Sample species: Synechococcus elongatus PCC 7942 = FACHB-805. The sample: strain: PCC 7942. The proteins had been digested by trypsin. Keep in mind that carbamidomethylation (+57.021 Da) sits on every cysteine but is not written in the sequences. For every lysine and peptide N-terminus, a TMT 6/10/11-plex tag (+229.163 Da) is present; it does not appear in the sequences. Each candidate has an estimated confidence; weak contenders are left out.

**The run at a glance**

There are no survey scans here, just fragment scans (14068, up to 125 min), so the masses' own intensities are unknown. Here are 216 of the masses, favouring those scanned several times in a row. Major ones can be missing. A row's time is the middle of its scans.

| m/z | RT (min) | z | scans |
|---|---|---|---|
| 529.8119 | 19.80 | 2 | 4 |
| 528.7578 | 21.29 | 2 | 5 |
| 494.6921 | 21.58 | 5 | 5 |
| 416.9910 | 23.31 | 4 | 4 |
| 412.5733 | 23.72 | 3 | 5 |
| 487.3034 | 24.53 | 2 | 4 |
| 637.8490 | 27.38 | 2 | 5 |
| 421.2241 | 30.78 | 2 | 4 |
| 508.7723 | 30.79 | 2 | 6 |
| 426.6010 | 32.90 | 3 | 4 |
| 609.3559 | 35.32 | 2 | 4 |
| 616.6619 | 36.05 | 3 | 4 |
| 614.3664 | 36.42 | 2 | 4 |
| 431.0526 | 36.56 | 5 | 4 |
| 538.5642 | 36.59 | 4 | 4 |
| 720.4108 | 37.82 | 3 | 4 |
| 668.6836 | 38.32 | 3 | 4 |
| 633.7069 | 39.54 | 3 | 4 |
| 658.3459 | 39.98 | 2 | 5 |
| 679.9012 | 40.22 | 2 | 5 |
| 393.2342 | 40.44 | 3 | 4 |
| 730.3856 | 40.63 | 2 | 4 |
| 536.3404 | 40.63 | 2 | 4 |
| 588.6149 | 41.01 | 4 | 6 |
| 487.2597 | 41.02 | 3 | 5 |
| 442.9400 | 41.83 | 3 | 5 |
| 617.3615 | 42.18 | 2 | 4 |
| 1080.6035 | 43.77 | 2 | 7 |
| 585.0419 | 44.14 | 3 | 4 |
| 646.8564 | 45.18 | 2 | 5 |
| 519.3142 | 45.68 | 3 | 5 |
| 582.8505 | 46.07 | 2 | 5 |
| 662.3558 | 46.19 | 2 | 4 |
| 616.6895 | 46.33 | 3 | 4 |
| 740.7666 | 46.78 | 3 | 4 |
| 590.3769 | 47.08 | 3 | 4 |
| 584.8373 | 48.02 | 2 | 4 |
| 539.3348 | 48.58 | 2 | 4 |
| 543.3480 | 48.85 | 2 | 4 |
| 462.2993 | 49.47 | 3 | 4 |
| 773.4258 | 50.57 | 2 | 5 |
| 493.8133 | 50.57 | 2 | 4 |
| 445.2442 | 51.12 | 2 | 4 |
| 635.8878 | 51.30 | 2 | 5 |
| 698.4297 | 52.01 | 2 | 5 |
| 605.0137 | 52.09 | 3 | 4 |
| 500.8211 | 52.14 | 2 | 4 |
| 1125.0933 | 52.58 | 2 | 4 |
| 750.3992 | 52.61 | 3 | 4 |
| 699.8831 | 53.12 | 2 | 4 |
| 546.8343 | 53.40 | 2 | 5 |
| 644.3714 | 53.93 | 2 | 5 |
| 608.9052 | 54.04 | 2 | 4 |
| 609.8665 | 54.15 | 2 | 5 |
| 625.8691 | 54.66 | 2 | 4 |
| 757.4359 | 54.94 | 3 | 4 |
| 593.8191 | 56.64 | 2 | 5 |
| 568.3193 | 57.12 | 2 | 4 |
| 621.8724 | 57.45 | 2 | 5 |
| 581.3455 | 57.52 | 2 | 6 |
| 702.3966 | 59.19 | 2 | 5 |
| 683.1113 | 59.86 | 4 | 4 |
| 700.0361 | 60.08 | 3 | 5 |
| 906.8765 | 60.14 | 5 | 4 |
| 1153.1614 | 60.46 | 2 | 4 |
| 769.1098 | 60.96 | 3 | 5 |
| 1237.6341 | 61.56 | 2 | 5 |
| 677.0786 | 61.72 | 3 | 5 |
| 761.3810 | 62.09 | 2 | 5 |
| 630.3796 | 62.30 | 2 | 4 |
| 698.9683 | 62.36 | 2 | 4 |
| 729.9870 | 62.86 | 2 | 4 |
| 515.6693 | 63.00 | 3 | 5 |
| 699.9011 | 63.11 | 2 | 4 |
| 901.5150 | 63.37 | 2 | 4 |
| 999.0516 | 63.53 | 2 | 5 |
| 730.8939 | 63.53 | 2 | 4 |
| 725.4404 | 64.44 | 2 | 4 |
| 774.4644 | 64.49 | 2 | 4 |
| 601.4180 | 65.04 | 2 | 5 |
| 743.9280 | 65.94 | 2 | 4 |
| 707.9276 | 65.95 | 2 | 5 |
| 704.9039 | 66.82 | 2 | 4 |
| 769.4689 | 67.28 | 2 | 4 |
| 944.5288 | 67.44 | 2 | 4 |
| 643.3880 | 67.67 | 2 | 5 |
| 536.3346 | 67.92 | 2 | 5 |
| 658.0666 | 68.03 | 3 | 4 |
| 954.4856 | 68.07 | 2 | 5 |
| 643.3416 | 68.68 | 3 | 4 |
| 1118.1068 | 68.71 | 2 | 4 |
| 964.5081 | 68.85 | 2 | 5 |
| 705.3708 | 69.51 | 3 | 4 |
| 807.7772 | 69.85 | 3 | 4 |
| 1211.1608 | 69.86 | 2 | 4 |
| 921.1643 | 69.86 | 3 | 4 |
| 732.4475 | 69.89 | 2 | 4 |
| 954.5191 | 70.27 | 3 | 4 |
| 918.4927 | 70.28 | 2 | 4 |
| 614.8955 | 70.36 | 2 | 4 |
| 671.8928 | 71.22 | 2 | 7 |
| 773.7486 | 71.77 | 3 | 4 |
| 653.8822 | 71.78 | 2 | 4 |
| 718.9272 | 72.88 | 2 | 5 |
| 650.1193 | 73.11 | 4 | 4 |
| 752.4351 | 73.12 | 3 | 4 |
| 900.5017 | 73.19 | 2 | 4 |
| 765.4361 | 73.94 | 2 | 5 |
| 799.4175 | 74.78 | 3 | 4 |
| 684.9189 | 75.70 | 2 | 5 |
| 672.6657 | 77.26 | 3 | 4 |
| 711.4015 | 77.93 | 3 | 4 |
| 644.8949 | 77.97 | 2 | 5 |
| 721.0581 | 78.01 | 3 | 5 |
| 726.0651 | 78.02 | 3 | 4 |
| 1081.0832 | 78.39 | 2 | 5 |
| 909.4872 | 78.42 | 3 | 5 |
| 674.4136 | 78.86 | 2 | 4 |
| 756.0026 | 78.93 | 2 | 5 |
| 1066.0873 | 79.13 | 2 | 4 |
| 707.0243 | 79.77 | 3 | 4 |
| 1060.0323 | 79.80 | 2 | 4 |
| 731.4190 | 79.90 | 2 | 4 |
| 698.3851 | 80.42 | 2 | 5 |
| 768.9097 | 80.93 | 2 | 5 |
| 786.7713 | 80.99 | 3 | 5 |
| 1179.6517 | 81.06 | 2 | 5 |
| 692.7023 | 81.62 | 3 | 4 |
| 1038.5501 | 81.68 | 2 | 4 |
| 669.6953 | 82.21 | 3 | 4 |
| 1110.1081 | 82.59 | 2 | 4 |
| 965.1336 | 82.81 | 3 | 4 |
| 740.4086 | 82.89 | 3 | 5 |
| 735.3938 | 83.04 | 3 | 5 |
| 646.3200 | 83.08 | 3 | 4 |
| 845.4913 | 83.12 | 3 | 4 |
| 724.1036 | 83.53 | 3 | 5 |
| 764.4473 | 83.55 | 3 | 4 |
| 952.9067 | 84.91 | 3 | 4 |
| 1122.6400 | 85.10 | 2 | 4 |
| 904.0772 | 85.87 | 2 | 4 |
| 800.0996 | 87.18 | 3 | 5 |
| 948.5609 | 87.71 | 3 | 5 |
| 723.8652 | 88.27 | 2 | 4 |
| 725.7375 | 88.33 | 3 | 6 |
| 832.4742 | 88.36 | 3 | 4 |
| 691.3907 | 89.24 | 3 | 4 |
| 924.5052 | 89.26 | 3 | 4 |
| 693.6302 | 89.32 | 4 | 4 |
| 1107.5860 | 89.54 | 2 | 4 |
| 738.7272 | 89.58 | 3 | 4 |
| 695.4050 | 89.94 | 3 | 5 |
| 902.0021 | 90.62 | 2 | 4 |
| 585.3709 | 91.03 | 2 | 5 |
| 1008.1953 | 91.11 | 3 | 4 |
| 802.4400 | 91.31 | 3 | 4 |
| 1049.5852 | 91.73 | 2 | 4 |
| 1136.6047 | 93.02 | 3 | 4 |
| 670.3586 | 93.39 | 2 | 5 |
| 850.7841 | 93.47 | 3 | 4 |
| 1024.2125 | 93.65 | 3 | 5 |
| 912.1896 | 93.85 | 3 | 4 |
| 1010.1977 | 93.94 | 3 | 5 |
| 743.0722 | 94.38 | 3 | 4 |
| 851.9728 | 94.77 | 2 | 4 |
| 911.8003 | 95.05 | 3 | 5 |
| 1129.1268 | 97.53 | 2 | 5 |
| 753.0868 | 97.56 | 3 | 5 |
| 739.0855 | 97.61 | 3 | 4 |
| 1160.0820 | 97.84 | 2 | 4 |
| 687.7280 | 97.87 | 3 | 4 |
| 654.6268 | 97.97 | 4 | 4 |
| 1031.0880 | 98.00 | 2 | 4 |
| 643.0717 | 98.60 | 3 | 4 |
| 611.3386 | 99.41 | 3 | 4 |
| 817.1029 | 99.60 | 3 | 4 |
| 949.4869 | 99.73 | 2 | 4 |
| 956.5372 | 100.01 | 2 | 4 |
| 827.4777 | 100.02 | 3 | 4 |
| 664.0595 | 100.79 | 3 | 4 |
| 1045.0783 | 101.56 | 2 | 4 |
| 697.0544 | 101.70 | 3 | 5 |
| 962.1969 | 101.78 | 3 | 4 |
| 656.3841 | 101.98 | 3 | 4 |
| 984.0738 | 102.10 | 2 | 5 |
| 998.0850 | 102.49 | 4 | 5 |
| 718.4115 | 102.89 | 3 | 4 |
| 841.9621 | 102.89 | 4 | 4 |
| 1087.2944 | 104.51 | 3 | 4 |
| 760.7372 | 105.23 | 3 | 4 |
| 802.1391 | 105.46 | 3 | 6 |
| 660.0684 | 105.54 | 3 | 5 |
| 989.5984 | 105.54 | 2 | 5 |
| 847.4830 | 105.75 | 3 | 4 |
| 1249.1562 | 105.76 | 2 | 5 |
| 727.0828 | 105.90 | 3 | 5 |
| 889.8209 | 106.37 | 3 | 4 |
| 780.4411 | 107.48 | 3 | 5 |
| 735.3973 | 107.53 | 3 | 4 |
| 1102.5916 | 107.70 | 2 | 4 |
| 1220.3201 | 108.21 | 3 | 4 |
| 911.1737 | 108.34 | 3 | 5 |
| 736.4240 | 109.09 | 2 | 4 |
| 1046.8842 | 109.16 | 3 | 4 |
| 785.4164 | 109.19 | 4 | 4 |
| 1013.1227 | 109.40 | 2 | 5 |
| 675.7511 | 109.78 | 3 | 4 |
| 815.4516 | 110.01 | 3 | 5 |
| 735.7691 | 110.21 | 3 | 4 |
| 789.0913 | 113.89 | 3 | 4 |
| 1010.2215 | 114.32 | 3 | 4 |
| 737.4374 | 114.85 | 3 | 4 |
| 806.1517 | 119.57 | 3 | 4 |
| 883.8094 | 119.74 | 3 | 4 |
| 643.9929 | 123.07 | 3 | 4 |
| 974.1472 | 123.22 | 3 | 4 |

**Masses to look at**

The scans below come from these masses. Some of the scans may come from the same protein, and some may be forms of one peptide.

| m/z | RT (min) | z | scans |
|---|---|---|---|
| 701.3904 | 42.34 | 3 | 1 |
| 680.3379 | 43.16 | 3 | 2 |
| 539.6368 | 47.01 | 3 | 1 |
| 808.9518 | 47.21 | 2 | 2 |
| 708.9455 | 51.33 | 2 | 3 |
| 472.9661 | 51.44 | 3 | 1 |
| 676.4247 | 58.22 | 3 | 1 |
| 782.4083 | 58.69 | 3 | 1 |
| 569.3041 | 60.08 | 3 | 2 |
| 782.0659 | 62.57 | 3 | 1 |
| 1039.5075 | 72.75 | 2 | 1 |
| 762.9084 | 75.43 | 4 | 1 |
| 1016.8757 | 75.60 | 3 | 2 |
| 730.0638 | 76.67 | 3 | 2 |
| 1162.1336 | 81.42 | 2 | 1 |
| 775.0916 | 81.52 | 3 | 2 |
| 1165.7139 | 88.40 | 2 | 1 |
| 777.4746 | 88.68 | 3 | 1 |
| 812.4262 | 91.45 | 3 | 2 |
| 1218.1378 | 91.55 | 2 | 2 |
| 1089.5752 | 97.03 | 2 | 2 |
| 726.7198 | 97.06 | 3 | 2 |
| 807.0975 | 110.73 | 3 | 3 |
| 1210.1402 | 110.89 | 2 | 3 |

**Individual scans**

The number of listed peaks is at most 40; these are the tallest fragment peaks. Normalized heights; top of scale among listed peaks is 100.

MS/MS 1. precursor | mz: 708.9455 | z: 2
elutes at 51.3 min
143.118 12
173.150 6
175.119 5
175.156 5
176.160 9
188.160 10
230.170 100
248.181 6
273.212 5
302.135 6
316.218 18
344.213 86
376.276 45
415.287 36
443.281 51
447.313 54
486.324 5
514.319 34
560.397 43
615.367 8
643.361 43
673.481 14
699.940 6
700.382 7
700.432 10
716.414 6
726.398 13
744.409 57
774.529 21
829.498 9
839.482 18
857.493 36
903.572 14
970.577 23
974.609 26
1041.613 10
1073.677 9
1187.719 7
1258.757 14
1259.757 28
Peak identities: 376.276 -> y1 +K | 447.313 -> y2 +A | 560.397 -> y3 +I | 673.481 -> y4 +I | 774.529 -> y5 +T | 903.572 -> y6 +E | 974.609 -> y7 +A | 1073.677 -> y8 +V | 344.213 -> b1 +N | 443.281 -> b2 +V | 514.319 -> b3 +A | 643.361 -> b4 +E | 744.409 -> b5 +T | 857.493 -> b6 +I | 970.577 -> b7 +I | 1041.613 -> b8 +A | 726.398 -> b5-H2O | 839.482 -> b6-H2O | 316.218 -> a1 | 415.287 -> a2 | 486.324 -> a3 | 615.367 -> a4 | 716.414 -> a5 | 829.498 -> a6 | 699.940 -> precursor-H2O++ | 700.432 -> precursor-NH3++ | 302.135 -> internal AET | 230.170 -> cleaved tag
Likeliest peptide: NVAETIIAK (confidence 99%)

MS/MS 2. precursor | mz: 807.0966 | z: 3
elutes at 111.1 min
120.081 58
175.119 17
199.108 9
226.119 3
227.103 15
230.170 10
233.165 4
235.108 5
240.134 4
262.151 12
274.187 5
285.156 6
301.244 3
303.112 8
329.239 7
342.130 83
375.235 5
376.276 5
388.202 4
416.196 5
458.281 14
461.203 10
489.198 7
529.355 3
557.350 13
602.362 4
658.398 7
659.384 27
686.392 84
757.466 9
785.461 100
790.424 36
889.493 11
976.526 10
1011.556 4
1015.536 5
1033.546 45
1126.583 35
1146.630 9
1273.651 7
Peak identities: 175.119 -> y1 +R | 262.151 -> y2 +S | 375.235 -> y3 +I | 602.362 -> y5 +NL | 659.384 -> y6 +G | 790.424 -> y7 +M | 889.493 -> y8 +V | 976.526 -> y9 +S | 1033.546 -> y10 +G | 1146.630 -> y11 +L | 329.239 -> b1 +V | 458.281 -> b2 +E | 557.350 -> b3 +V | 686.392 -> b4 +E | 785.461 -> b5 +V | 1011.556 -> b7 +PE | 1126.583 -> b8 +D | 1273.651 -> b9 +F | 1015.536 -> y10-H2O | 301.244 -> a1 | 529.355 -> a3 | 658.398 -> a4 | 757.466 -> a5 | 199.108 -> internal PE-CO | 227.103 -> internal PE | 285.156 -> internal GNL | 303.112 -> internal MGN | 342.130 -> internal PED | 416.196 -> internal MGNL | 489.198 -> internal PEDF | 120.081 -> imm(F) | 230.170 -> cleaved tag
Likeliest peptide: VEVEVPEDFLGSVMGNLISR (confidence 99%)

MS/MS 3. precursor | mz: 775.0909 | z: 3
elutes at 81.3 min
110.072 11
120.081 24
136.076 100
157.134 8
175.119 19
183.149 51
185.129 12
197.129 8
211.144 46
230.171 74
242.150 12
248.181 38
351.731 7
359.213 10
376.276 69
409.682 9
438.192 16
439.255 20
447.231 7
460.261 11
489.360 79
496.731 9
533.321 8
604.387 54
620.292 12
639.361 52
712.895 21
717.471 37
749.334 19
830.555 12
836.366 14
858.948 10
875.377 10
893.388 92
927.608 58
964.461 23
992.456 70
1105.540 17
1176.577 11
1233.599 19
Peak identities: 376.276 -> y1 +K | 489.360 -> y2 +I | 604.387 -> y3 +D | 717.471 -> y4 +I | 830.555 -> y5 +L | 927.608 -> y6 +P | 359.213 -> b1 +E | 460.261 -> b2 +T | 620.292 -> b3 +C | 749.334 -> b4 +E | 836.366 -> b5 +S | 893.388 -> b6 +G | 992.456 -> b7 +V | 1105.540 -> b8 +L | 1176.577 -> b9 +A | 1233.599 -> b10 +G | 875.377 -> b6-H2O | 964.461 -> a7 | 157.134 -> internal LA-CO | 183.149 -> internal PL-CO | 185.129 -> internal LA | 211.144 -> internal PL | 242.150 -> internal LAG | 439.255 -> internal PLID | 136.076 -> imm(Y) | 230.171 -> cleaved tag
Likeliest peptide: ETCESGVLAGYPLIDIK (confidence 99%)

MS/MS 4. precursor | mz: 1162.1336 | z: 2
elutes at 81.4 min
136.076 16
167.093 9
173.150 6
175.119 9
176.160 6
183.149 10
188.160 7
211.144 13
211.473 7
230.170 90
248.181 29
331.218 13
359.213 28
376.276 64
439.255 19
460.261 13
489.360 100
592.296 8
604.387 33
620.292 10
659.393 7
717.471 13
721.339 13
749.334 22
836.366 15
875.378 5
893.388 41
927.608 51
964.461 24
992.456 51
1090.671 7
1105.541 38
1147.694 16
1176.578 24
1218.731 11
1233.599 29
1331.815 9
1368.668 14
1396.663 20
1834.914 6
The same neutral mass as scan 3, at another charge and at about the same time. The peaks in common include that scan's b8, b9, b10, y1, y2, y3, y4 and y6.
Peak identities: 376.276 -> y1 +K | 489.360 -> y2 +I | 604.387 -> y3 +D | 717.471 -> y4 +I | 927.608 -> y6 +PL | 1090.671 -> y7 +Y | 1147.694 -> y8 +G | 1218.731 -> y9 +A | 1331.815 -> y10 +L | 359.213 -> b1 +E | 460.261 -> b2 +T | 620.292 -> b3 +C | 749.334 -> b4 +E | 836.366 -> b5 +S | 893.388 -> b6 +G | 992.456 -> b7 +V | 1105.541 -> b8 +L | 1176.578 -> b9 +A | 1233.599 -> b10 +G | 1396.663 -> b11 +Y | 1834.914 -> b15 | 875.378 -> b6-H2O | 331.218 -> a1 | 592.296 -> a3 | 721.339 -> a4 | 964.461 -> a7 | 1368.668 -> a11 | 183.149 -> internal PL-CO | 211.144 -> internal PL | 439.255 -> internal PLID | 136.076 -> imm(Y) | 230.170 -> cleaved tag
Likeliest peptide: ETCESGVLAGYPLIDIK (confidence 99%)

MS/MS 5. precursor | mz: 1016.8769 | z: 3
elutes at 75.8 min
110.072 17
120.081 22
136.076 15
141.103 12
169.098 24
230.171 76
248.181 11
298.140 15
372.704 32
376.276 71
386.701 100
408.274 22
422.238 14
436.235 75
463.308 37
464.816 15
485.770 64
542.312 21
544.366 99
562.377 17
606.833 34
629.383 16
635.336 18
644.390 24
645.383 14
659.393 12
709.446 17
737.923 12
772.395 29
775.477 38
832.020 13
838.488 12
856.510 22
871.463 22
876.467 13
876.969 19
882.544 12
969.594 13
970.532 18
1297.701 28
Peak identities: 376.276 -> y1 +K | 463.308 -> y2 +S | 562.377 -> y3 +V | 709.446 -> y4 +F | 838.488 -> y5 +E | 1297.701 -> y10 | 635.336 -> b4 | 772.395 -> b5 +H | 386.701 -> b5++ | 871.463 -> b6 +V | 436.235 -> b6++ | 970.532 -> b7 +V | 485.770 -> b7++ | 542.312 -> b8++ +I | 606.833 -> b9++ +E | 876.467 -> b14++ | 544.366 -> y3-H2O | 141.103 -> internal PA-CO | 169.098 -> internal PA | 298.140 -> internal EPA | 110.072 -> imm(H) | 120.081 -> imm(F) | 136.076 -> imm(Y) | 230.171 -> cleaved tag | 876.969 -> b14++ isotope
Likeliest peptide: GQYGHVVIELEPAEPGTGFEFVSK (confidence 99%)

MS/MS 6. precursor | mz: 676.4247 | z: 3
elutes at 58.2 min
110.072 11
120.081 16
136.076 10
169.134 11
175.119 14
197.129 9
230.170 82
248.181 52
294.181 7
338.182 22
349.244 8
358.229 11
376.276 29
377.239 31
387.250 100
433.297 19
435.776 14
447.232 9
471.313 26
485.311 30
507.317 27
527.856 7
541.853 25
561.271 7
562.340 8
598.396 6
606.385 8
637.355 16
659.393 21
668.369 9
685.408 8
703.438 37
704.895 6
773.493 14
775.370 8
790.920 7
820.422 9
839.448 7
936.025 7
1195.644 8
Peak identities: 376.276 -> y1 +K | 507.317 -> y2 +M | 606.385 -> y3 +V | 703.438 -> y4 +P | 685.408 -> y10++ | 773.493 -> b3 +KAD | 387.250 -> b3++ | 435.776 -> b4++ +P | 485.311 -> b5++ +V | 541.853 -> b6++ +L | 598.396 -> b7++ +L | 230.170 -> cleaved tag
Likeliest peptide: KADPVLLEPVMK (confidence 99%)

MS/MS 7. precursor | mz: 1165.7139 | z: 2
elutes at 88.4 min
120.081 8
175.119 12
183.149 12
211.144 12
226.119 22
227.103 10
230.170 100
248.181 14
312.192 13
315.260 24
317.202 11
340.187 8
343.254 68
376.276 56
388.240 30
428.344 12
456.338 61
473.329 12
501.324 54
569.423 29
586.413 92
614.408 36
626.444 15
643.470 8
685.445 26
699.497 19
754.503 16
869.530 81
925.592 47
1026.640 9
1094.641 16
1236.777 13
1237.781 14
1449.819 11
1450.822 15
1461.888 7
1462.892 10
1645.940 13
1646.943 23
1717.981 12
Peak identities: 376.276 -> y1 +K | 586.413 -> y3 +PL | 699.497 -> y4 +L | 925.592 -> y6 +PE | 1026.640 -> y7 +T | 1236.777 -> y9 +PL | 1461.888 -> y11 +PQ | 343.254 -> b1 +L | 456.338 -> b2 +I | 569.423 -> b3 +L | 626.444 -> b4 +G | 754.503 -> b5 +Q | 869.530 -> b6 +D | 1094.641 -> b8 +PQ | 315.260 -> a1 | 428.344 -> a2 | 183.149 -> internal PL-CO | 211.144 -> internal PL | 226.119 -> internal PQ | 227.103 -> internal PE | 312.192 -> internal PLT | 340.187 -> internal PEL | 230.170 -> cleaved tag | 1237.781 -> y9 isotope | 1462.892 -> y11 isotope
Likeliest peptide: LILGQDPQPLTPELPLK (confidence 99%)
Another precursor seems to contribute: SALIAPVPISPNAIQQIVNR (2+, m/z 1165.69): 175.119 -> y1 | 388.240 -> b2 | 501.324 -> b3 | 614.408 -> b4 | 685.445 -> b5 | 1449.819 -> y13 | 1645.940 -> y15

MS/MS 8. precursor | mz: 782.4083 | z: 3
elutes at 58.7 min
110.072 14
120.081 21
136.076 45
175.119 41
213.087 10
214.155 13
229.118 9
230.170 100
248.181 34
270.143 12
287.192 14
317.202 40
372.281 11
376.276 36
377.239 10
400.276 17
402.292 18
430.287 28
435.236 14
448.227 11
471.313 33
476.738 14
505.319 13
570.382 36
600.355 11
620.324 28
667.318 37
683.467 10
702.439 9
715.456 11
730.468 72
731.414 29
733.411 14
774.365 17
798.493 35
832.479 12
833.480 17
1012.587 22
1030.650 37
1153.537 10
Peak identities: 175.119 -> y1 +R | 435.236 -> y3 +PY | 667.318 -> y12++ | 774.365 -> y14++ +VD | 287.192 -> b1 +G | 400.276 -> b2 +I | 471.313 -> b3 +A | 570.382 -> b4 +V | 683.467 -> b5 +L | 798.493 -> b6 +D | 1012.587 -> b8 +VD | 476.738 -> y8-NH3++ | 1153.537 -> y11-NH3 | 372.281 -> a2 | 136.076 -> imm(Y) | 230.170 -> cleaved tag
Likeliest peptide: GIAVLDVDYGGSTGYGRPYR (confidence 90%)

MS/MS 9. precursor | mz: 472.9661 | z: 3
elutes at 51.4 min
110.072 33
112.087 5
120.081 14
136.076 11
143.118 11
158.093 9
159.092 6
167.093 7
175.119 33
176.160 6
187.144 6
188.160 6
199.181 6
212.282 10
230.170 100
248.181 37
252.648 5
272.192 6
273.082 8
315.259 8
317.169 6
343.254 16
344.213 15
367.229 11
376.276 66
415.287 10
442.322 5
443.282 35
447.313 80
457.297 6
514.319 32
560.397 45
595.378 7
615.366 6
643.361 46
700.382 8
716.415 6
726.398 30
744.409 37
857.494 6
Same neutral mass as scan 1, at another charge and at about the same time. The peaks in common include that scan's b2, b3, b4, b5, b6, y1, y2 and y3.
Peak identities: 376.276 -> y1 +K | 447.313 -> y2 +A | 560.397 -> y3 +I | 344.213 -> b1 +N | 443.282 -> b2 +V | 514.319 -> b3 +A | 643.361 -> b4 +E | 744.409 -> b5 +T | 857.494 -> b6 +I | 272.192 -> y3-NH3++ | 726.398 -> b5-H2O | 415.287 -> a2 | 615.366 -> a4 | 716.415 -> a5 | 230.170 -> cleaved tag
Likeliest peptide: NVAETIIAK (confidence 99%)

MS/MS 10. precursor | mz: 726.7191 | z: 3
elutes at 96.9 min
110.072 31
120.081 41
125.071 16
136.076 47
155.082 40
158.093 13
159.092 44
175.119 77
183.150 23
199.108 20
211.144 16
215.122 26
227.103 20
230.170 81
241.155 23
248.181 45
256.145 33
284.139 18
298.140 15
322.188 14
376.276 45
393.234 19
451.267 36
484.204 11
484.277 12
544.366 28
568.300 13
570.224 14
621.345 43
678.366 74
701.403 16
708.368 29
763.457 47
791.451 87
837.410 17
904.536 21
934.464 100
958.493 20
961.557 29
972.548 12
Peak identities: 175.119 -> y1 +R | 451.267 -> y3 +LY | 708.368 -> y6 +AAD | 837.410 -> y7 +E | 934.464 -> y8 +P | 393.234 -> b1 +Y | 621.345 -> b3 +LD | 678.366 -> b4 +G | 791.451 -> b5 +L | 904.536 -> b6 +I | 961.557 -> b7 +G | 158.093 -> y1-NH3 | 763.457 -> a5 | 155.082 -> internal GP | 199.108 -> internal PE-CO | 227.103 -> internal PE | 256.145 -> internal PW-CO | 284.139 -> internal PW | 298.140 -> internal PEA | 484.204 -> internal PEAAD | 136.076 -> imm(Y) | 159.092 -> imm(W) | 230.170 -> cleaved tag
Likeliest peptide: YLDGLIGPWPEAADLYR (confidence 99%)

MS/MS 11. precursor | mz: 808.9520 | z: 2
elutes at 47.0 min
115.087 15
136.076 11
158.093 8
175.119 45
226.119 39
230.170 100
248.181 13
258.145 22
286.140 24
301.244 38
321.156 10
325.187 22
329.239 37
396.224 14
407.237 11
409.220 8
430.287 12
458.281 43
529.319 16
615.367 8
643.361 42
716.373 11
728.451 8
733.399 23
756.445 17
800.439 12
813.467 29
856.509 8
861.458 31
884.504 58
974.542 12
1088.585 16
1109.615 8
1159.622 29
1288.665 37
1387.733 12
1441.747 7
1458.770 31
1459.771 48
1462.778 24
Peak identities: 175.119 -> y1 +R | 409.220 -> y3 +AY | 733.399 -> y6 +PQV | 861.458 -> y8 +GA | 974.542 -> y9 +I | 1088.585 -> y10 +N | 1159.622 -> y11 +A | 1288.665 -> y12 +E | 329.239 -> b1 +V | 458.281 -> b2 +E | 529.319 -> b3 +A | 643.361 -> b4 +N | 756.445 -> b5 +I | 813.467 -> b6 +G | 884.504 -> b7 +A | 1109.615 -> b9 +PQ | 158.093 -> y1-NH3 | 321.156 -> y2-NH3 | 716.373 -> y6-NH3 | 301.244 -> a1 | 430.287 -> a2 | 615.367 -> a4 | 728.451 -> a5 | 856.509 -> a7 | 800.439 -> precursor-NH3++ | 226.119 -> internal PQ | 325.187 -> internal PQV | 396.224 -> internal APQV | 136.076 -> imm(Y) | 230.170 -> cleaved tag
Likeliest peptide: VEANIGAPQVAYR (confidence 99%)

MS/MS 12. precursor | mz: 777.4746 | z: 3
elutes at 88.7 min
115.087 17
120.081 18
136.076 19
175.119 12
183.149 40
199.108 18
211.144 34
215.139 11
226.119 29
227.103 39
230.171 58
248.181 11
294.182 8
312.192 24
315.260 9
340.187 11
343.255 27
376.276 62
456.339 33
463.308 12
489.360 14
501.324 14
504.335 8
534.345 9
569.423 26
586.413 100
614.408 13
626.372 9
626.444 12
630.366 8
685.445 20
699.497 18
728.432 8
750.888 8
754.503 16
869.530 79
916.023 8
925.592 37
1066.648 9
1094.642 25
Same neutral mass as scan 7, in a different charge state and at about the same time. The peaks in common include that scan's b4, b5, b6, b8, y1, y3, y4 and y6.
Peak identities: 376.276 -> y1 +K | 489.360 -> y2 +L | 586.413 -> y3 +P | 699.497 -> y4 +L | 925.592 -> y6 +PE | 343.255 -> b1 +L | 456.339 -> b2 +I | 569.423 -> b3 +L | 626.444 -> b4 +G | 754.503 -> b5 +Q | 869.530 -> b6 +D | 1094.642 -> b8 +PQ | 315.260 -> a1 | 1066.648 -> a8 | 183.149 -> internal PL-CO | 199.108 -> internal TP | 211.144 -> internal PL | 215.139 -> internal LT | 226.119 -> internal PQ | 227.103 -> internal PE | 294.182 -> internal PLT-H2O | 312.192 -> internal PLT | 340.187 -> internal PEL | 230.171 -> cleaved tag
Likeliest peptide: LILGQDPQPLTPELPLK (confidence 99%)

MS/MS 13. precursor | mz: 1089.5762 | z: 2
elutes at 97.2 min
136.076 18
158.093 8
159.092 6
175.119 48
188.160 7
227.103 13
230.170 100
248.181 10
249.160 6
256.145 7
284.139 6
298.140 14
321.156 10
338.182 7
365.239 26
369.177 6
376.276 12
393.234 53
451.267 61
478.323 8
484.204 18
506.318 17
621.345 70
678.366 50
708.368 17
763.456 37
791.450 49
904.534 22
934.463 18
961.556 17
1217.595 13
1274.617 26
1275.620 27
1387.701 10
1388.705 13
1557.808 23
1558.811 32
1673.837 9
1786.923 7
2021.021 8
The same neutral mass as scan 10, in a different charge state and at about the same time. Recurring here: scan 10's b4, b5, b6, b7, y1, y3, y6 and y8.
Peak identities: 175.119 -> y1 +R | 338.182 -> y2 +Y | 451.267 -> y3 +L | 708.368 -> y6 +AAD | 934.463 -> y8 +PE | 1217.595 -> y10 +PW | 1274.617 -> y11 +G | 1387.701 -> y12 +I | 1557.808 -> y14 +GL | 393.234 -> b1 +Y | 506.318 -> b2 +L | 621.345 -> b3 +D | 678.366 -> b4 +G | 791.450 -> b5 +L | 904.534 -> b6 +I | 961.556 -> b7 +G | 158.093 -> y1-NH3 | 321.156 -> y2-NH3 | 365.239 -> a1 | 478.323 -> a2 | 763.456 -> a5 | 227.103 -> internal PE | 256.145 -> internal PW-CO | 284.139 -> internal PW | 298.140 -> internal PEA | 369.177 -> internal PEAA | 484.204 -> internal PEAAD | 136.076 -> imm(Y) | 159.092 -> imm(W) | 230.170 -> cleaved tag | 1275.620 -> y11 isotope | 1388.705 -> y12 isotope | 1558.811 -> y14 isotope
Likeliest peptide: YLDGLIGPWPEAADLYR (confidence 99%)

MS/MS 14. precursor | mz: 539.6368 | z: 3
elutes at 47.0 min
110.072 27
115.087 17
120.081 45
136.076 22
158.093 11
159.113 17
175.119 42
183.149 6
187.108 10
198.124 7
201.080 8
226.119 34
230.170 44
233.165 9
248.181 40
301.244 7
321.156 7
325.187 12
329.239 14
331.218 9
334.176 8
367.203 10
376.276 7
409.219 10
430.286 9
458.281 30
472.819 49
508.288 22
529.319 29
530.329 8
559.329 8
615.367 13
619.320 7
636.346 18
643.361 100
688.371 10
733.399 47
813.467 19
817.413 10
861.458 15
Same neutral mass as scan 11, in a different charge state and at about the same time. Recurring here: scan 11's b2, b3, b4, b6, y1, y3, y6 and y8.
Peak identities: 175.119 -> y1 +R | 409.219 -> y3 +AY | 508.288 -> y4 +V | 636.346 -> y5 +Q | 733.399 -> y6 +P | 367.203 -> y6++ | 861.458 -> y8 +GA | 329.239 -> b1 +V | 458.281 -> b2 +E | 529.319 -> b3 +A | 643.361 -> b4 +N | 813.467 -> b6 +IG | 158.093 -> y1-NH3 | 321.156 -> y2-NH3 | 619.320 -> y5-NH3 | 301.244 -> a1 | 430.286 -> a2 | 615.367 -> a4 | 198.124 -> internal PQ-CO | 226.119 -> internal PQ | 325.187 -> internal PQV | 334.176 -> internal VAY | 136.076 -> imm(Y) | 230.170 -> cleaved tag
Likeliest peptide: VEANIGAPQVAYR (confidence 99%)

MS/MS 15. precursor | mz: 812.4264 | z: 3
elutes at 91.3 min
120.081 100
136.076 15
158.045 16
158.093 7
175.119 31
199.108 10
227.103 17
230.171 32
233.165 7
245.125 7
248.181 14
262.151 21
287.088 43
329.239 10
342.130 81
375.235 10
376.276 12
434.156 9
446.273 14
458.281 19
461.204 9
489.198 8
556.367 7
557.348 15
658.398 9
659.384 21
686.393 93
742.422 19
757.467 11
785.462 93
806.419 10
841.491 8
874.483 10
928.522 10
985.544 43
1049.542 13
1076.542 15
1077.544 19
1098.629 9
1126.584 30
Relative to scan 2, the neutral mass is about 15.99 Da heavier. The peaks in common include that scan's b3, b4, b5, b8, y1, y2, y3 and y6. Shifted by that mass: that scan's y7 to 806.419, y10 to 1049.542.
Peak identities: 175.119 -> y1 +R | 262.151 -> y2 +S | 375.235 -> y3 +I | 659.384 -> y6 +GNL | 806.419 -> y7 +M[+15.9949] | 1049.542 -> y10 +GSV | 329.239 -> b1 +V | 458.281 -> b2 +E | 557.348 -> b3 +V | 686.393 -> b4 +E | 785.462 -> b5 +V | 1126.584 -> b8 +PED | 158.093 -> y1-NH3 | 245.125 -> y2-NH3 | 742.422 -> y7-CH4SO | 841.491 -> y8-CH4SO | 928.522 -> y9-CH4SO | 985.544 -> y10-CH4SO | 1098.629 -> y11-CH4SO | 658.398 -> a4 | 757.467 -> a5 | 199.108 -> internal PE-CO | 227.103 -> internal PE | 342.130 -> internal PED | 489.198 -> internal PEDF | 120.081 -> imm(F) | 230.171 -> cleaved tag
Likeliest peptide: VEVEVPEDFLGSVM[+15.9949]GNLISR (confidence 99%)

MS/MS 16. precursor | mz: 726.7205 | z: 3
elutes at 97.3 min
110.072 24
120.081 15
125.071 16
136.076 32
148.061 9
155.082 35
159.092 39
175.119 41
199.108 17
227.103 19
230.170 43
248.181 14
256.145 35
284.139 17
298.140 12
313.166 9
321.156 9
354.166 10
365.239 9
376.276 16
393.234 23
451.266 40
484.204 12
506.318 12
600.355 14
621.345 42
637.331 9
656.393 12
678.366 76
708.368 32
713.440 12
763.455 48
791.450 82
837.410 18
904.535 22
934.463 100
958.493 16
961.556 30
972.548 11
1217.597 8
The same neutral mass as scan 13, at another charge and at about the same time. Shared peaks include scan 13's b5, b6, b7, y1, y3, y6, y8 and y10.
Peak identities: 175.119 -> y1 +R | 451.266 -> y3 +LY | 637.331 -> y5 +AD | 708.368 -> y6 +A | 837.410 -> y7 +E | 934.463 -> y8 +P | 1217.597 -> y10 +PW | 393.234 -> b1 +Y | 506.318 -> b2 +L | 621.345 -> b3 +D | 678.366 -> b4 +G | 791.450 -> b5 +L | 904.535 -> b6 +I | 961.556 -> b7 +G | 321.156 -> y2-NH3 | 365.239 -> a1 | 763.455 -> a5 | 155.082 -> internal GP | 199.108 -> internal PE-CO | 227.103 -> internal PE | 256.145 -> internal PW-CO | 284.139 -> internal PW | 298.140 -> internal PEA | 484.204 -> internal PEAAD | 136.076 -> imm(Y) | 159.092 -> imm(W) | 230.170 -> cleaved tag
Likeliest peptide: YLDGLIGPWPEAADLYR (confidence 99%)

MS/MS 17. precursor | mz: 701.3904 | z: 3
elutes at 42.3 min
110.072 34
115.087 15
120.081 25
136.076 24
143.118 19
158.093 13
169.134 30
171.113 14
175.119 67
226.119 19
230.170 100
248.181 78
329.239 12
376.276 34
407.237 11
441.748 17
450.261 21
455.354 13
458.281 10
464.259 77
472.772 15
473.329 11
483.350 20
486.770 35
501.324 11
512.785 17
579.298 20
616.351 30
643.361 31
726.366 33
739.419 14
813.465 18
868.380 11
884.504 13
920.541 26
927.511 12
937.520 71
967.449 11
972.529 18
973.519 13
Compared with scan 11, this peptide measures about 485.26 Da heavier. Shared peaks include scan 11's b1, b2, b4, b6, b7 and y1.
Peak identities: 175.119 -> y1 +R | 329.239 -> b1 +V | 458.281 -> b2 +E | 643.361 -> b4 +AN | 813.465 -> b6 +IG | 884.504 -> b7 +A | 158.093 -> y1-NH3 | 739.419 -> b5-NH3 | 501.324 -> a3 | 226.119 -> internal GAP | 136.076 -> imm(Y) | 230.170 -> cleaved tag
Likeliest peptide: VEANIGAPQVAYRETVR (confidence 90%)

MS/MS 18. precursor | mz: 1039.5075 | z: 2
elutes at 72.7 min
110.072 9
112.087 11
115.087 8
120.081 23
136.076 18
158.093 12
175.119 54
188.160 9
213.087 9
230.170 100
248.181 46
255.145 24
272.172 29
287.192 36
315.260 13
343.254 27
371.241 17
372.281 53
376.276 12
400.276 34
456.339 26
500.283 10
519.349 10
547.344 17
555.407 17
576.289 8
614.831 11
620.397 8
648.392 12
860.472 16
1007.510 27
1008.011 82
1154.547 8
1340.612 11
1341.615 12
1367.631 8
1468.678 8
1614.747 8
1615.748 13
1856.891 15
Peak identities: 175.119 -> y1 +R | 272.172 -> y2 +P | 371.241 -> y3 +V | 500.283 -> y4 +E | 1154.547 -> y9 | 287.192 -> b1 +G | 400.276 -> b2 +I | 547.344 -> b3 +F | 648.392 -> b4 +T | 158.093 -> y1-NH3 | 255.145 -> y2-NH3 | 1614.747 -> y13-CH4SO | 860.472 -> b6-CH4SO | 372.281 -> a2 | 519.349 -> a3 | 620.397 -> a4 | 1007.510 -> precursor-CH4SO++ | 112.087 -> imm(R-NH3) | 120.081 -> imm(F) | 136.076 -> imm(Y) | 230.170 -> cleaved tag | 1615.748 -> y13-CH4SO isotope
Likeliest peptide: GIFTM[+15.9949]EFSQYEEVPR (confidence 99%)

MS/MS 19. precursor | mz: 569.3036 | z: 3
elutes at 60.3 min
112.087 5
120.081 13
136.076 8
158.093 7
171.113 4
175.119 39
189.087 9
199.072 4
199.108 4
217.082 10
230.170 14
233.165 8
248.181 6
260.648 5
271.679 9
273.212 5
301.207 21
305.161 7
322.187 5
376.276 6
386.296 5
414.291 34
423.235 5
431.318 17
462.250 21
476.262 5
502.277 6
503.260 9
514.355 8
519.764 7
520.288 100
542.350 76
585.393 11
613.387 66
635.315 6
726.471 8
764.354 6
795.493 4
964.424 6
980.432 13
Peak identities: 175.119 -> y1 +R | 322.187 -> y2 +F | 423.235 -> y3 +T | 520.288 -> y4 +P | 260.648 -> y4++ | 635.315 -> y5 +D | 764.354 -> y6 +E | 980.432 -> y8 +SE | 301.207 -> b1 +A | 414.291 -> b2 +L | 542.350 -> b3 +Q | 613.387 -> b4 +A | 726.471 -> b5 +L | 158.093 -> y1-NH3 | 305.161 -> y2-NH3 | 502.277 -> y4-H2O | 503.260 -> y4-NH3 | 795.493 -> b6-H2O | 273.212 -> a1 | 386.296 -> a2 | 514.355 -> a3 | 585.393 -> a4 | 171.113 -> internal PT-CO | 189.087 -> internal SE-CO | 199.072 -> internal SE-H2O | 199.108 -> internal PT | 217.082 -> internal SE | 112.087 -> imm(R-NH3) | 120.081 -> imm(F) | 230.170 -> cleaved tag
Likeliest peptide: ALQALSEEDPTFR (confidence 99%)

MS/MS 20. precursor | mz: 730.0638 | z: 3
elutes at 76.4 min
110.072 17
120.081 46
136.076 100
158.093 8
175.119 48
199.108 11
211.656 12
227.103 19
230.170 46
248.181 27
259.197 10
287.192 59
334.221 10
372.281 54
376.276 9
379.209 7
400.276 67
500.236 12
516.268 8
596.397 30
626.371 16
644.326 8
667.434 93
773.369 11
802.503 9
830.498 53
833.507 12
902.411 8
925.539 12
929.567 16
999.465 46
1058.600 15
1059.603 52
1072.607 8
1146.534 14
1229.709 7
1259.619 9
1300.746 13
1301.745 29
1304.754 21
Peak identities: 175.119 -> y1 +R | 379.209 -> y3 +GF | 516.268 -> y4 +H | 644.326 -> y5 +Q | 773.369 -> y6 +E | 902.411 -> y7 +E | 999.465 -> y8 +P | 500.236 -> y8++ | 1146.534 -> y9 +F | 1259.619 -> y10 +L | 287.192 -> b1 +G | 400.276 -> b2 +L | 596.397 -> b4 +PV | 667.434 -> b5 +A | 830.498 -> b6 +Y | 929.567 -> b7 +V | 158.093 -> y1-NH3 | 259.197 -> a1 | 372.281 -> a2 | 802.503 -> a6 | 199.108 -> internal PE-CO | 227.103 -> internal PE | 110.072 -> imm(H) | 120.081 -> imm(F) | 136.076 -> imm(Y) | 230.170 -> cleaved tag
Likeliest peptide: GLPVAYVLFPEEQHGFR (confidence 99%)

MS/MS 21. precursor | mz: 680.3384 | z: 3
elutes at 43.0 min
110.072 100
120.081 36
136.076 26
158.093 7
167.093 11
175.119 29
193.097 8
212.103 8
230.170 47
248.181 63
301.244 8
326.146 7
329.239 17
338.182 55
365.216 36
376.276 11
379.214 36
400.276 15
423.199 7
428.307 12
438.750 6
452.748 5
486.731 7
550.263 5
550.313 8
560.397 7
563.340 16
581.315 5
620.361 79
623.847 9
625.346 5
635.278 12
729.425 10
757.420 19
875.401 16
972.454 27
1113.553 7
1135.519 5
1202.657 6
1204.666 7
Peak identities: 175.119 -> y1 +R | 338.182 -> y2 +Y | 550.263 -> y4 +PD | 875.401 -> y7 +PNN | 972.454 -> y8 +P | 486.731 -> y8++ | 1135.519 -> y9 +Y | 329.239 -> b1 +V | 400.276 -> b2 +A | 563.340 -> b3 +Y | 620.361 -> b4 +G | 757.420 -> b5 +H | 379.214 -> b5++ | 452.748 -> b6++ +F | 158.093 -> y1-NH3 | 301.244 -> a1 | 729.425 -> a5 | 212.103 -> internal PN | 326.146 -> internal PNN | 423.199 -> internal PPNN | 635.278 -> internal PPNNPD | 110.072 -> imm(H) | 120.081 -> imm(F) | 136.076 -> imm(Y) | 230.170 -> cleaved tag
Likeliest peptide: VAYGHFYPPNNPDYR (confidence 99%)

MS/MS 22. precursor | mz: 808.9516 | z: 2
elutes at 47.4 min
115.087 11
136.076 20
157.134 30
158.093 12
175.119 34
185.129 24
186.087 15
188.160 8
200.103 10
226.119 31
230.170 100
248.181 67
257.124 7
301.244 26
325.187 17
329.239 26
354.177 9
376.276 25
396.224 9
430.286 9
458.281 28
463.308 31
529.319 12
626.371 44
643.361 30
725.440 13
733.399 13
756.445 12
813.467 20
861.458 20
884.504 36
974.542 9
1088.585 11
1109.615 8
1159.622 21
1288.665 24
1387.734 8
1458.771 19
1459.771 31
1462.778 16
The same neutral mass as scan 14, at another charge and at about the same time. The peaks in common include scan 14's b1, b2, b3, b4, b6, y1, y6 and y8.
Peak identities: 175.119 -> y1 +R | 733.399 -> y6 | 861.458 -> y8 +GA | 974.542 -> y9 +I | 1088.585 -> y10 +N | 1159.622 -> y11 +A | 1288.665 -> y12 +E | 329.239 -> b1 +V | 458.281 -> b2 +E | 529.319 -> b3 +A | 643.361 -> b4 +N | 756.445 -> b5 +I | 813.467 -> b6 +G | 884.504 -> b7 +A | 1109.615 -> b9 +PQ | 158.093 -> y1-NH3 | 301.244 -> a1 | 430.286 -> a2 | 186.087 -> internal AN | 226.119 -> internal PQ | 325.187 -> internal PQV | 354.177 -> internal GAPQ | 396.224 -> internal APQV | 136.076 -> imm(Y) | 230.170 -> cleaved tag
Likeliest peptide: VEANIGAPQVAYR (confidence 99%)

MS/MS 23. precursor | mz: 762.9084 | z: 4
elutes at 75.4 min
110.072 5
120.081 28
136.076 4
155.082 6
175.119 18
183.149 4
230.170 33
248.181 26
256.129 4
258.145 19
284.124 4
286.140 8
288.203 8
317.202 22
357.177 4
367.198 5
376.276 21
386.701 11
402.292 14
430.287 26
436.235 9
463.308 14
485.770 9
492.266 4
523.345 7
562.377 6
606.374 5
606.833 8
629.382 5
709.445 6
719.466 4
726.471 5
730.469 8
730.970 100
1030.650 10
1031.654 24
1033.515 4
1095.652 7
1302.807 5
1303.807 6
Same neutral mass as scan 5, in a different charge state and at about the same time. Recurring here: that scan's b5++, b6++, b7++, b9++, y1, y2, y3 and y4.
Peak identities: 376.276 -> y1 +K | 463.308 -> y2 +S | 562.377 -> y3 +V | 709.445 -> y4 +F | 386.701 -> b5++ | 436.235 -> b6++ +V | 485.770 -> b7++ +V | 606.833 -> b9++ +IE | 256.129 -> internal PGT | 284.124 -> internal EPG | 110.072 -> imm(H) | 120.081 -> imm(F) | 136.076 -> imm(Y) | 230.170 -> cleaved tag
Likeliest peptide: GQYGHVVIELEPAEPGTGFEFVSK (confidence 90%)

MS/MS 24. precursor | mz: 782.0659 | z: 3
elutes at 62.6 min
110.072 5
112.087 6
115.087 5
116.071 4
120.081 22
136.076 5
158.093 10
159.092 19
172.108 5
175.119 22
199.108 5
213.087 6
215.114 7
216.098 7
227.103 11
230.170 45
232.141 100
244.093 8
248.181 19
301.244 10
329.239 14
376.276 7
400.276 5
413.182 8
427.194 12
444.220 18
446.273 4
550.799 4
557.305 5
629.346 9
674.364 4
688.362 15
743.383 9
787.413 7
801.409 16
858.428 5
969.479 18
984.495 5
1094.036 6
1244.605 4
Peak identities: 175.119 -> y1 +R | 232.141 -> y2 +G | 444.220 -> y4 +PD | 557.305 -> y5 +L | 743.383 -> y6 +W | 969.479 -> y8 +PE | 1244.605 -> y10 +FQ | 858.428 -> y14++ | 329.239 -> b1 +V | 400.276 -> b2 +A | 629.346 -> b5 +GGD | 550.799 -> b9++ | 688.362 -> b11++ +FQ | 801.409 -> b13++ +PE | 158.093 -> y1-NH3 | 215.114 -> y2-NH3 | 427.194 -> y4-NH3 | 984.495 -> b8-NH3 | 301.244 -> a1 | 199.108 -> internal PE-CO | 213.087 -> internal PD | 227.103 -> internal PE | 413.182 -> internal PEW | 112.087 -> imm(R-NH3) | 120.081 -> imm(F) | 159.092 -> imm(W) | 230.170 -> cleaved tag
Likeliest peptide: VAGGDRESVFQPEWLPDGR (confidence 99%)

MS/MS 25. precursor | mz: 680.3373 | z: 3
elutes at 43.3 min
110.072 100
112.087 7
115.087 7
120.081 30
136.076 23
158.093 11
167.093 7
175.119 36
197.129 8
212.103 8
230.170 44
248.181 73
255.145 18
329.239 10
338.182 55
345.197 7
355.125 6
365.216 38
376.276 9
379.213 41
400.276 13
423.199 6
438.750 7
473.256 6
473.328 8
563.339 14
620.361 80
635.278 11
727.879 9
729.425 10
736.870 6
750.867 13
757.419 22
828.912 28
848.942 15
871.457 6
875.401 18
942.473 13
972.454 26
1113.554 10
The same precursor as scan 21 and at about the same time. Shared peaks include that scan's b3, b4, b5, b5++, y1, y2, y7 and y8.
Peak identities: 175.119 -> y1 +R | 338.182 -> y2 +Y | 875.401 -> y7 | 972.454 -> y8 +P | 329.239 -> b1 +V | 400.276 -> b2 +A | 563.339 -> b3 +Y | 620.361 -> b4 +G | 757.419 -> b5 +H | 379.213 -> b5++ | 158.093 -> y1-NH3 | 729.425 -> a5 | 212.103 -> internal PN | 423.199 -> internal PPNN | 635.278 -> internal PPNNPD | 110.072 -> imm(H) | 112.087 -> imm(R-NH3) | 120.081 -> imm(F) | 136.076 -> imm(Y) | 230.170 -> cleaved tag
Likeliest peptide: VAYGHFYPPNNPDYR (confidence 99%)

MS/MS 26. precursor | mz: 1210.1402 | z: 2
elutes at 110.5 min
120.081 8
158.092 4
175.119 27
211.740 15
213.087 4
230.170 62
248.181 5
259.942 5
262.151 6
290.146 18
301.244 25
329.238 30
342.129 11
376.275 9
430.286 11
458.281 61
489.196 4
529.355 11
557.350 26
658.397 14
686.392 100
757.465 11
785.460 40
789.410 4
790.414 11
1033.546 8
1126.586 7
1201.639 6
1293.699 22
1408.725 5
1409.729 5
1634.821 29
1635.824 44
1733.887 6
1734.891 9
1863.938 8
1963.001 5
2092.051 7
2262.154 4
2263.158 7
The same neutral mass as scan 2, at another charge. Shared peaks include that scan's b2, b3, b4, b5, b8, y1, y2 and y10.
Peak identities: 175.119 -> y1 +R | 262.151 -> y2 +S | 1033.546 -> y10 | 1293.699 -> y12 +FL | 1408.725 -> y13 +D | 1634.821 -> y15 +PE | 1733.887 -> y16 +V | 329.238 -> b1 +V | 458.281 -> b2 +E | 557.350 -> b3 +V | 686.392 -> b4 +E | 785.460 -> b5 +V | 1126.586 -> b8 +PED | 158.092 -> y1-NH3 | 301.244 -> a1 | 430.286 -> a2 | 529.355 -> a3 | 658.397 -> a4 | 757.465 -> a5 | 342.129 -> internal PED | 489.196 -> internal PEDF | 120.081 -> imm(F) | 230.170 -> cleaved tag | 1409.729 -> y13 isotope | 1635.824 -> y15 isotope | 1734.891 -> y16 isotope
Likeliest peptide: VEVEVPEDFLGSVMGNLISR (confidence 99%)

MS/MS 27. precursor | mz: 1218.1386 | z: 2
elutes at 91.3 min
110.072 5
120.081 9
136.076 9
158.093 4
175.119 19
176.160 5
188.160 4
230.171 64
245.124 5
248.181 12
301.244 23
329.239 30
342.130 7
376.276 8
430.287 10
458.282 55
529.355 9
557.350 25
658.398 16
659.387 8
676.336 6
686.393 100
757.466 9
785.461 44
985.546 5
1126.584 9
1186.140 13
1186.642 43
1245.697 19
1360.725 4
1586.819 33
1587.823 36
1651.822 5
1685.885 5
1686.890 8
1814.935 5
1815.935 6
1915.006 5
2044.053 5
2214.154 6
The same neutral mass as scan 15, in a different charge state and at about the same time. Shared peaks include scan 15's b1, b2, b3, b4, b5, b8, y1 and y6.
Peak identities: 175.119 -> y1 +R | 659.387 -> y6 | 329.239 -> b1 +V | 458.282 -> b2 +E | 557.350 -> b3 +V | 686.393 -> b4 +E | 785.461 -> b5 +V | 1126.584 -> b8 +PED | 158.093 -> y1-NH3 | 245.124 -> y2-NH3 | 985.546 -> y10-CH4SO | 1245.697 -> y12-CH4SO | 1360.725 -> y13-CH4SO | 1586.819 -> y15-CH4SO | 1685.885 -> y16-CH4SO | 1814.935 -> y17-CH4SO | 301.244 -> a1 | 430.287 -> a2 | 529.355 -> a3 | 658.398 -> a4 | 757.466 -> a5 | 1186.140 -> precursor-CH4SO++ | 342.130 -> internal PED | 120.081 -> imm(F) | 230.171 -> cleaved tag | 1587.823 -> y15-CH4SO isotope | 1686.890 -> y16-CH4SO isotope | 1815.935 -> y17-CH4SO isotope
Likeliest peptide: VEVEVPEDFLGSVM[+15.9949]GNLISR (confidence 90%)

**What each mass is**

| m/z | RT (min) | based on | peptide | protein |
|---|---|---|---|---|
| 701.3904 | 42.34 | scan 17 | VEANIGAPQVAYRETVR | fusA |
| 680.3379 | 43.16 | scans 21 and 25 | VAYGHFYPPNNPDYR | Probable peptidase (Q31LI6) |
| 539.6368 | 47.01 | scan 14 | VEANIGAPQVAYR | fusA |
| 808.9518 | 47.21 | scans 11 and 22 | VEANIGAPQVAYR | fusA |
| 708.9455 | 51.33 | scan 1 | NVAETIIAK | fusA |
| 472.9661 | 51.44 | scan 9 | NVAETIIAK | fusA |
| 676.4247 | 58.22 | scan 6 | KADPVLLEPVMK | fusA |
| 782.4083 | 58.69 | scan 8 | GIAVLDVDYGGSTGYGRPYR | Probable peptidase (Q31LI6) |
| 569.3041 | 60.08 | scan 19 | ALQALSEEDPTFR | fusA |
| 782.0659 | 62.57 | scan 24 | VAGGDRESVFQPEWLPDGR | Probable peptidase (Q31LI6) |
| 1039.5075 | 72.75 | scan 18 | GIFTM[+15.9949]EFSQYEEVPR | fusA |
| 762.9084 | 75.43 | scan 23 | GQYGHVVIELEPAEPGTGFEFVSK | fusA |
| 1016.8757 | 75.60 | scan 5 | GQYGHVVIELEPAEPGTGFEFVSK | fusA |
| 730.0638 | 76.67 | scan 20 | GLPVAYVLFPEEQHGFR | Probable peptidase (Q31LI6) |
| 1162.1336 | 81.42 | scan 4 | ETCESGVLAGYPLIDIK | fusA |
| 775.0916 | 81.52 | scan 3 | ETCESGVLAGYPLIDIK | fusA |
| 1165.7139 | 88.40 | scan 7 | LILGQDPQPLTPELPLK | Probable peptidase (Q31LI6) |
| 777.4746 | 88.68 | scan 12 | LILGQDPQPLTPELPLK | Probable peptidase (Q31LI6) |
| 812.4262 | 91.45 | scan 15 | VEVEVPEDFLGSVM[+15.9949]GNLISR | fusA |
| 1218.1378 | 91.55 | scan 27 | VEVEVPEDFLGSVM[+15.9949]GNLISR | fusA |
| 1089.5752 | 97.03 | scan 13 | YLDGLIGPWPEAADLYR | Probable peptidase (Q31LI6) |
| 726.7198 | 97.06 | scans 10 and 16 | YLDGLIGPWPEAADLYR | Probable peptidase (Q31LI6) |
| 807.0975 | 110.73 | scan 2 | VEVEVPEDFLGSVMGNLISR | fusA |
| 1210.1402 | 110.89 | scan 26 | VEVEVPEDFLGSVMGNLISR | fusA |

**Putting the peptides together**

- Scans 1, 2, 3, 4, 5, 6, 9, 11, 14, 15, 17, 18, 19, 22, 23, 26 and 27: 9 peptides of Elongation factor G (fusA, Q31PV4). These scans cover residues 426-438, 471-487, 504-527, 547-563, 595-626 and 666-689 of its 694 residues.
- Scans 7, 8, 10, 12, 13, 16, 20, 21, 24 and 25: 6 peptides of Probable peptidase (Synpcc7942_2053, Q31LI6). These scans cover residues 101-117, 215-233, 380-394, 430-449, 530-546 and 588-604 of its 643 residues.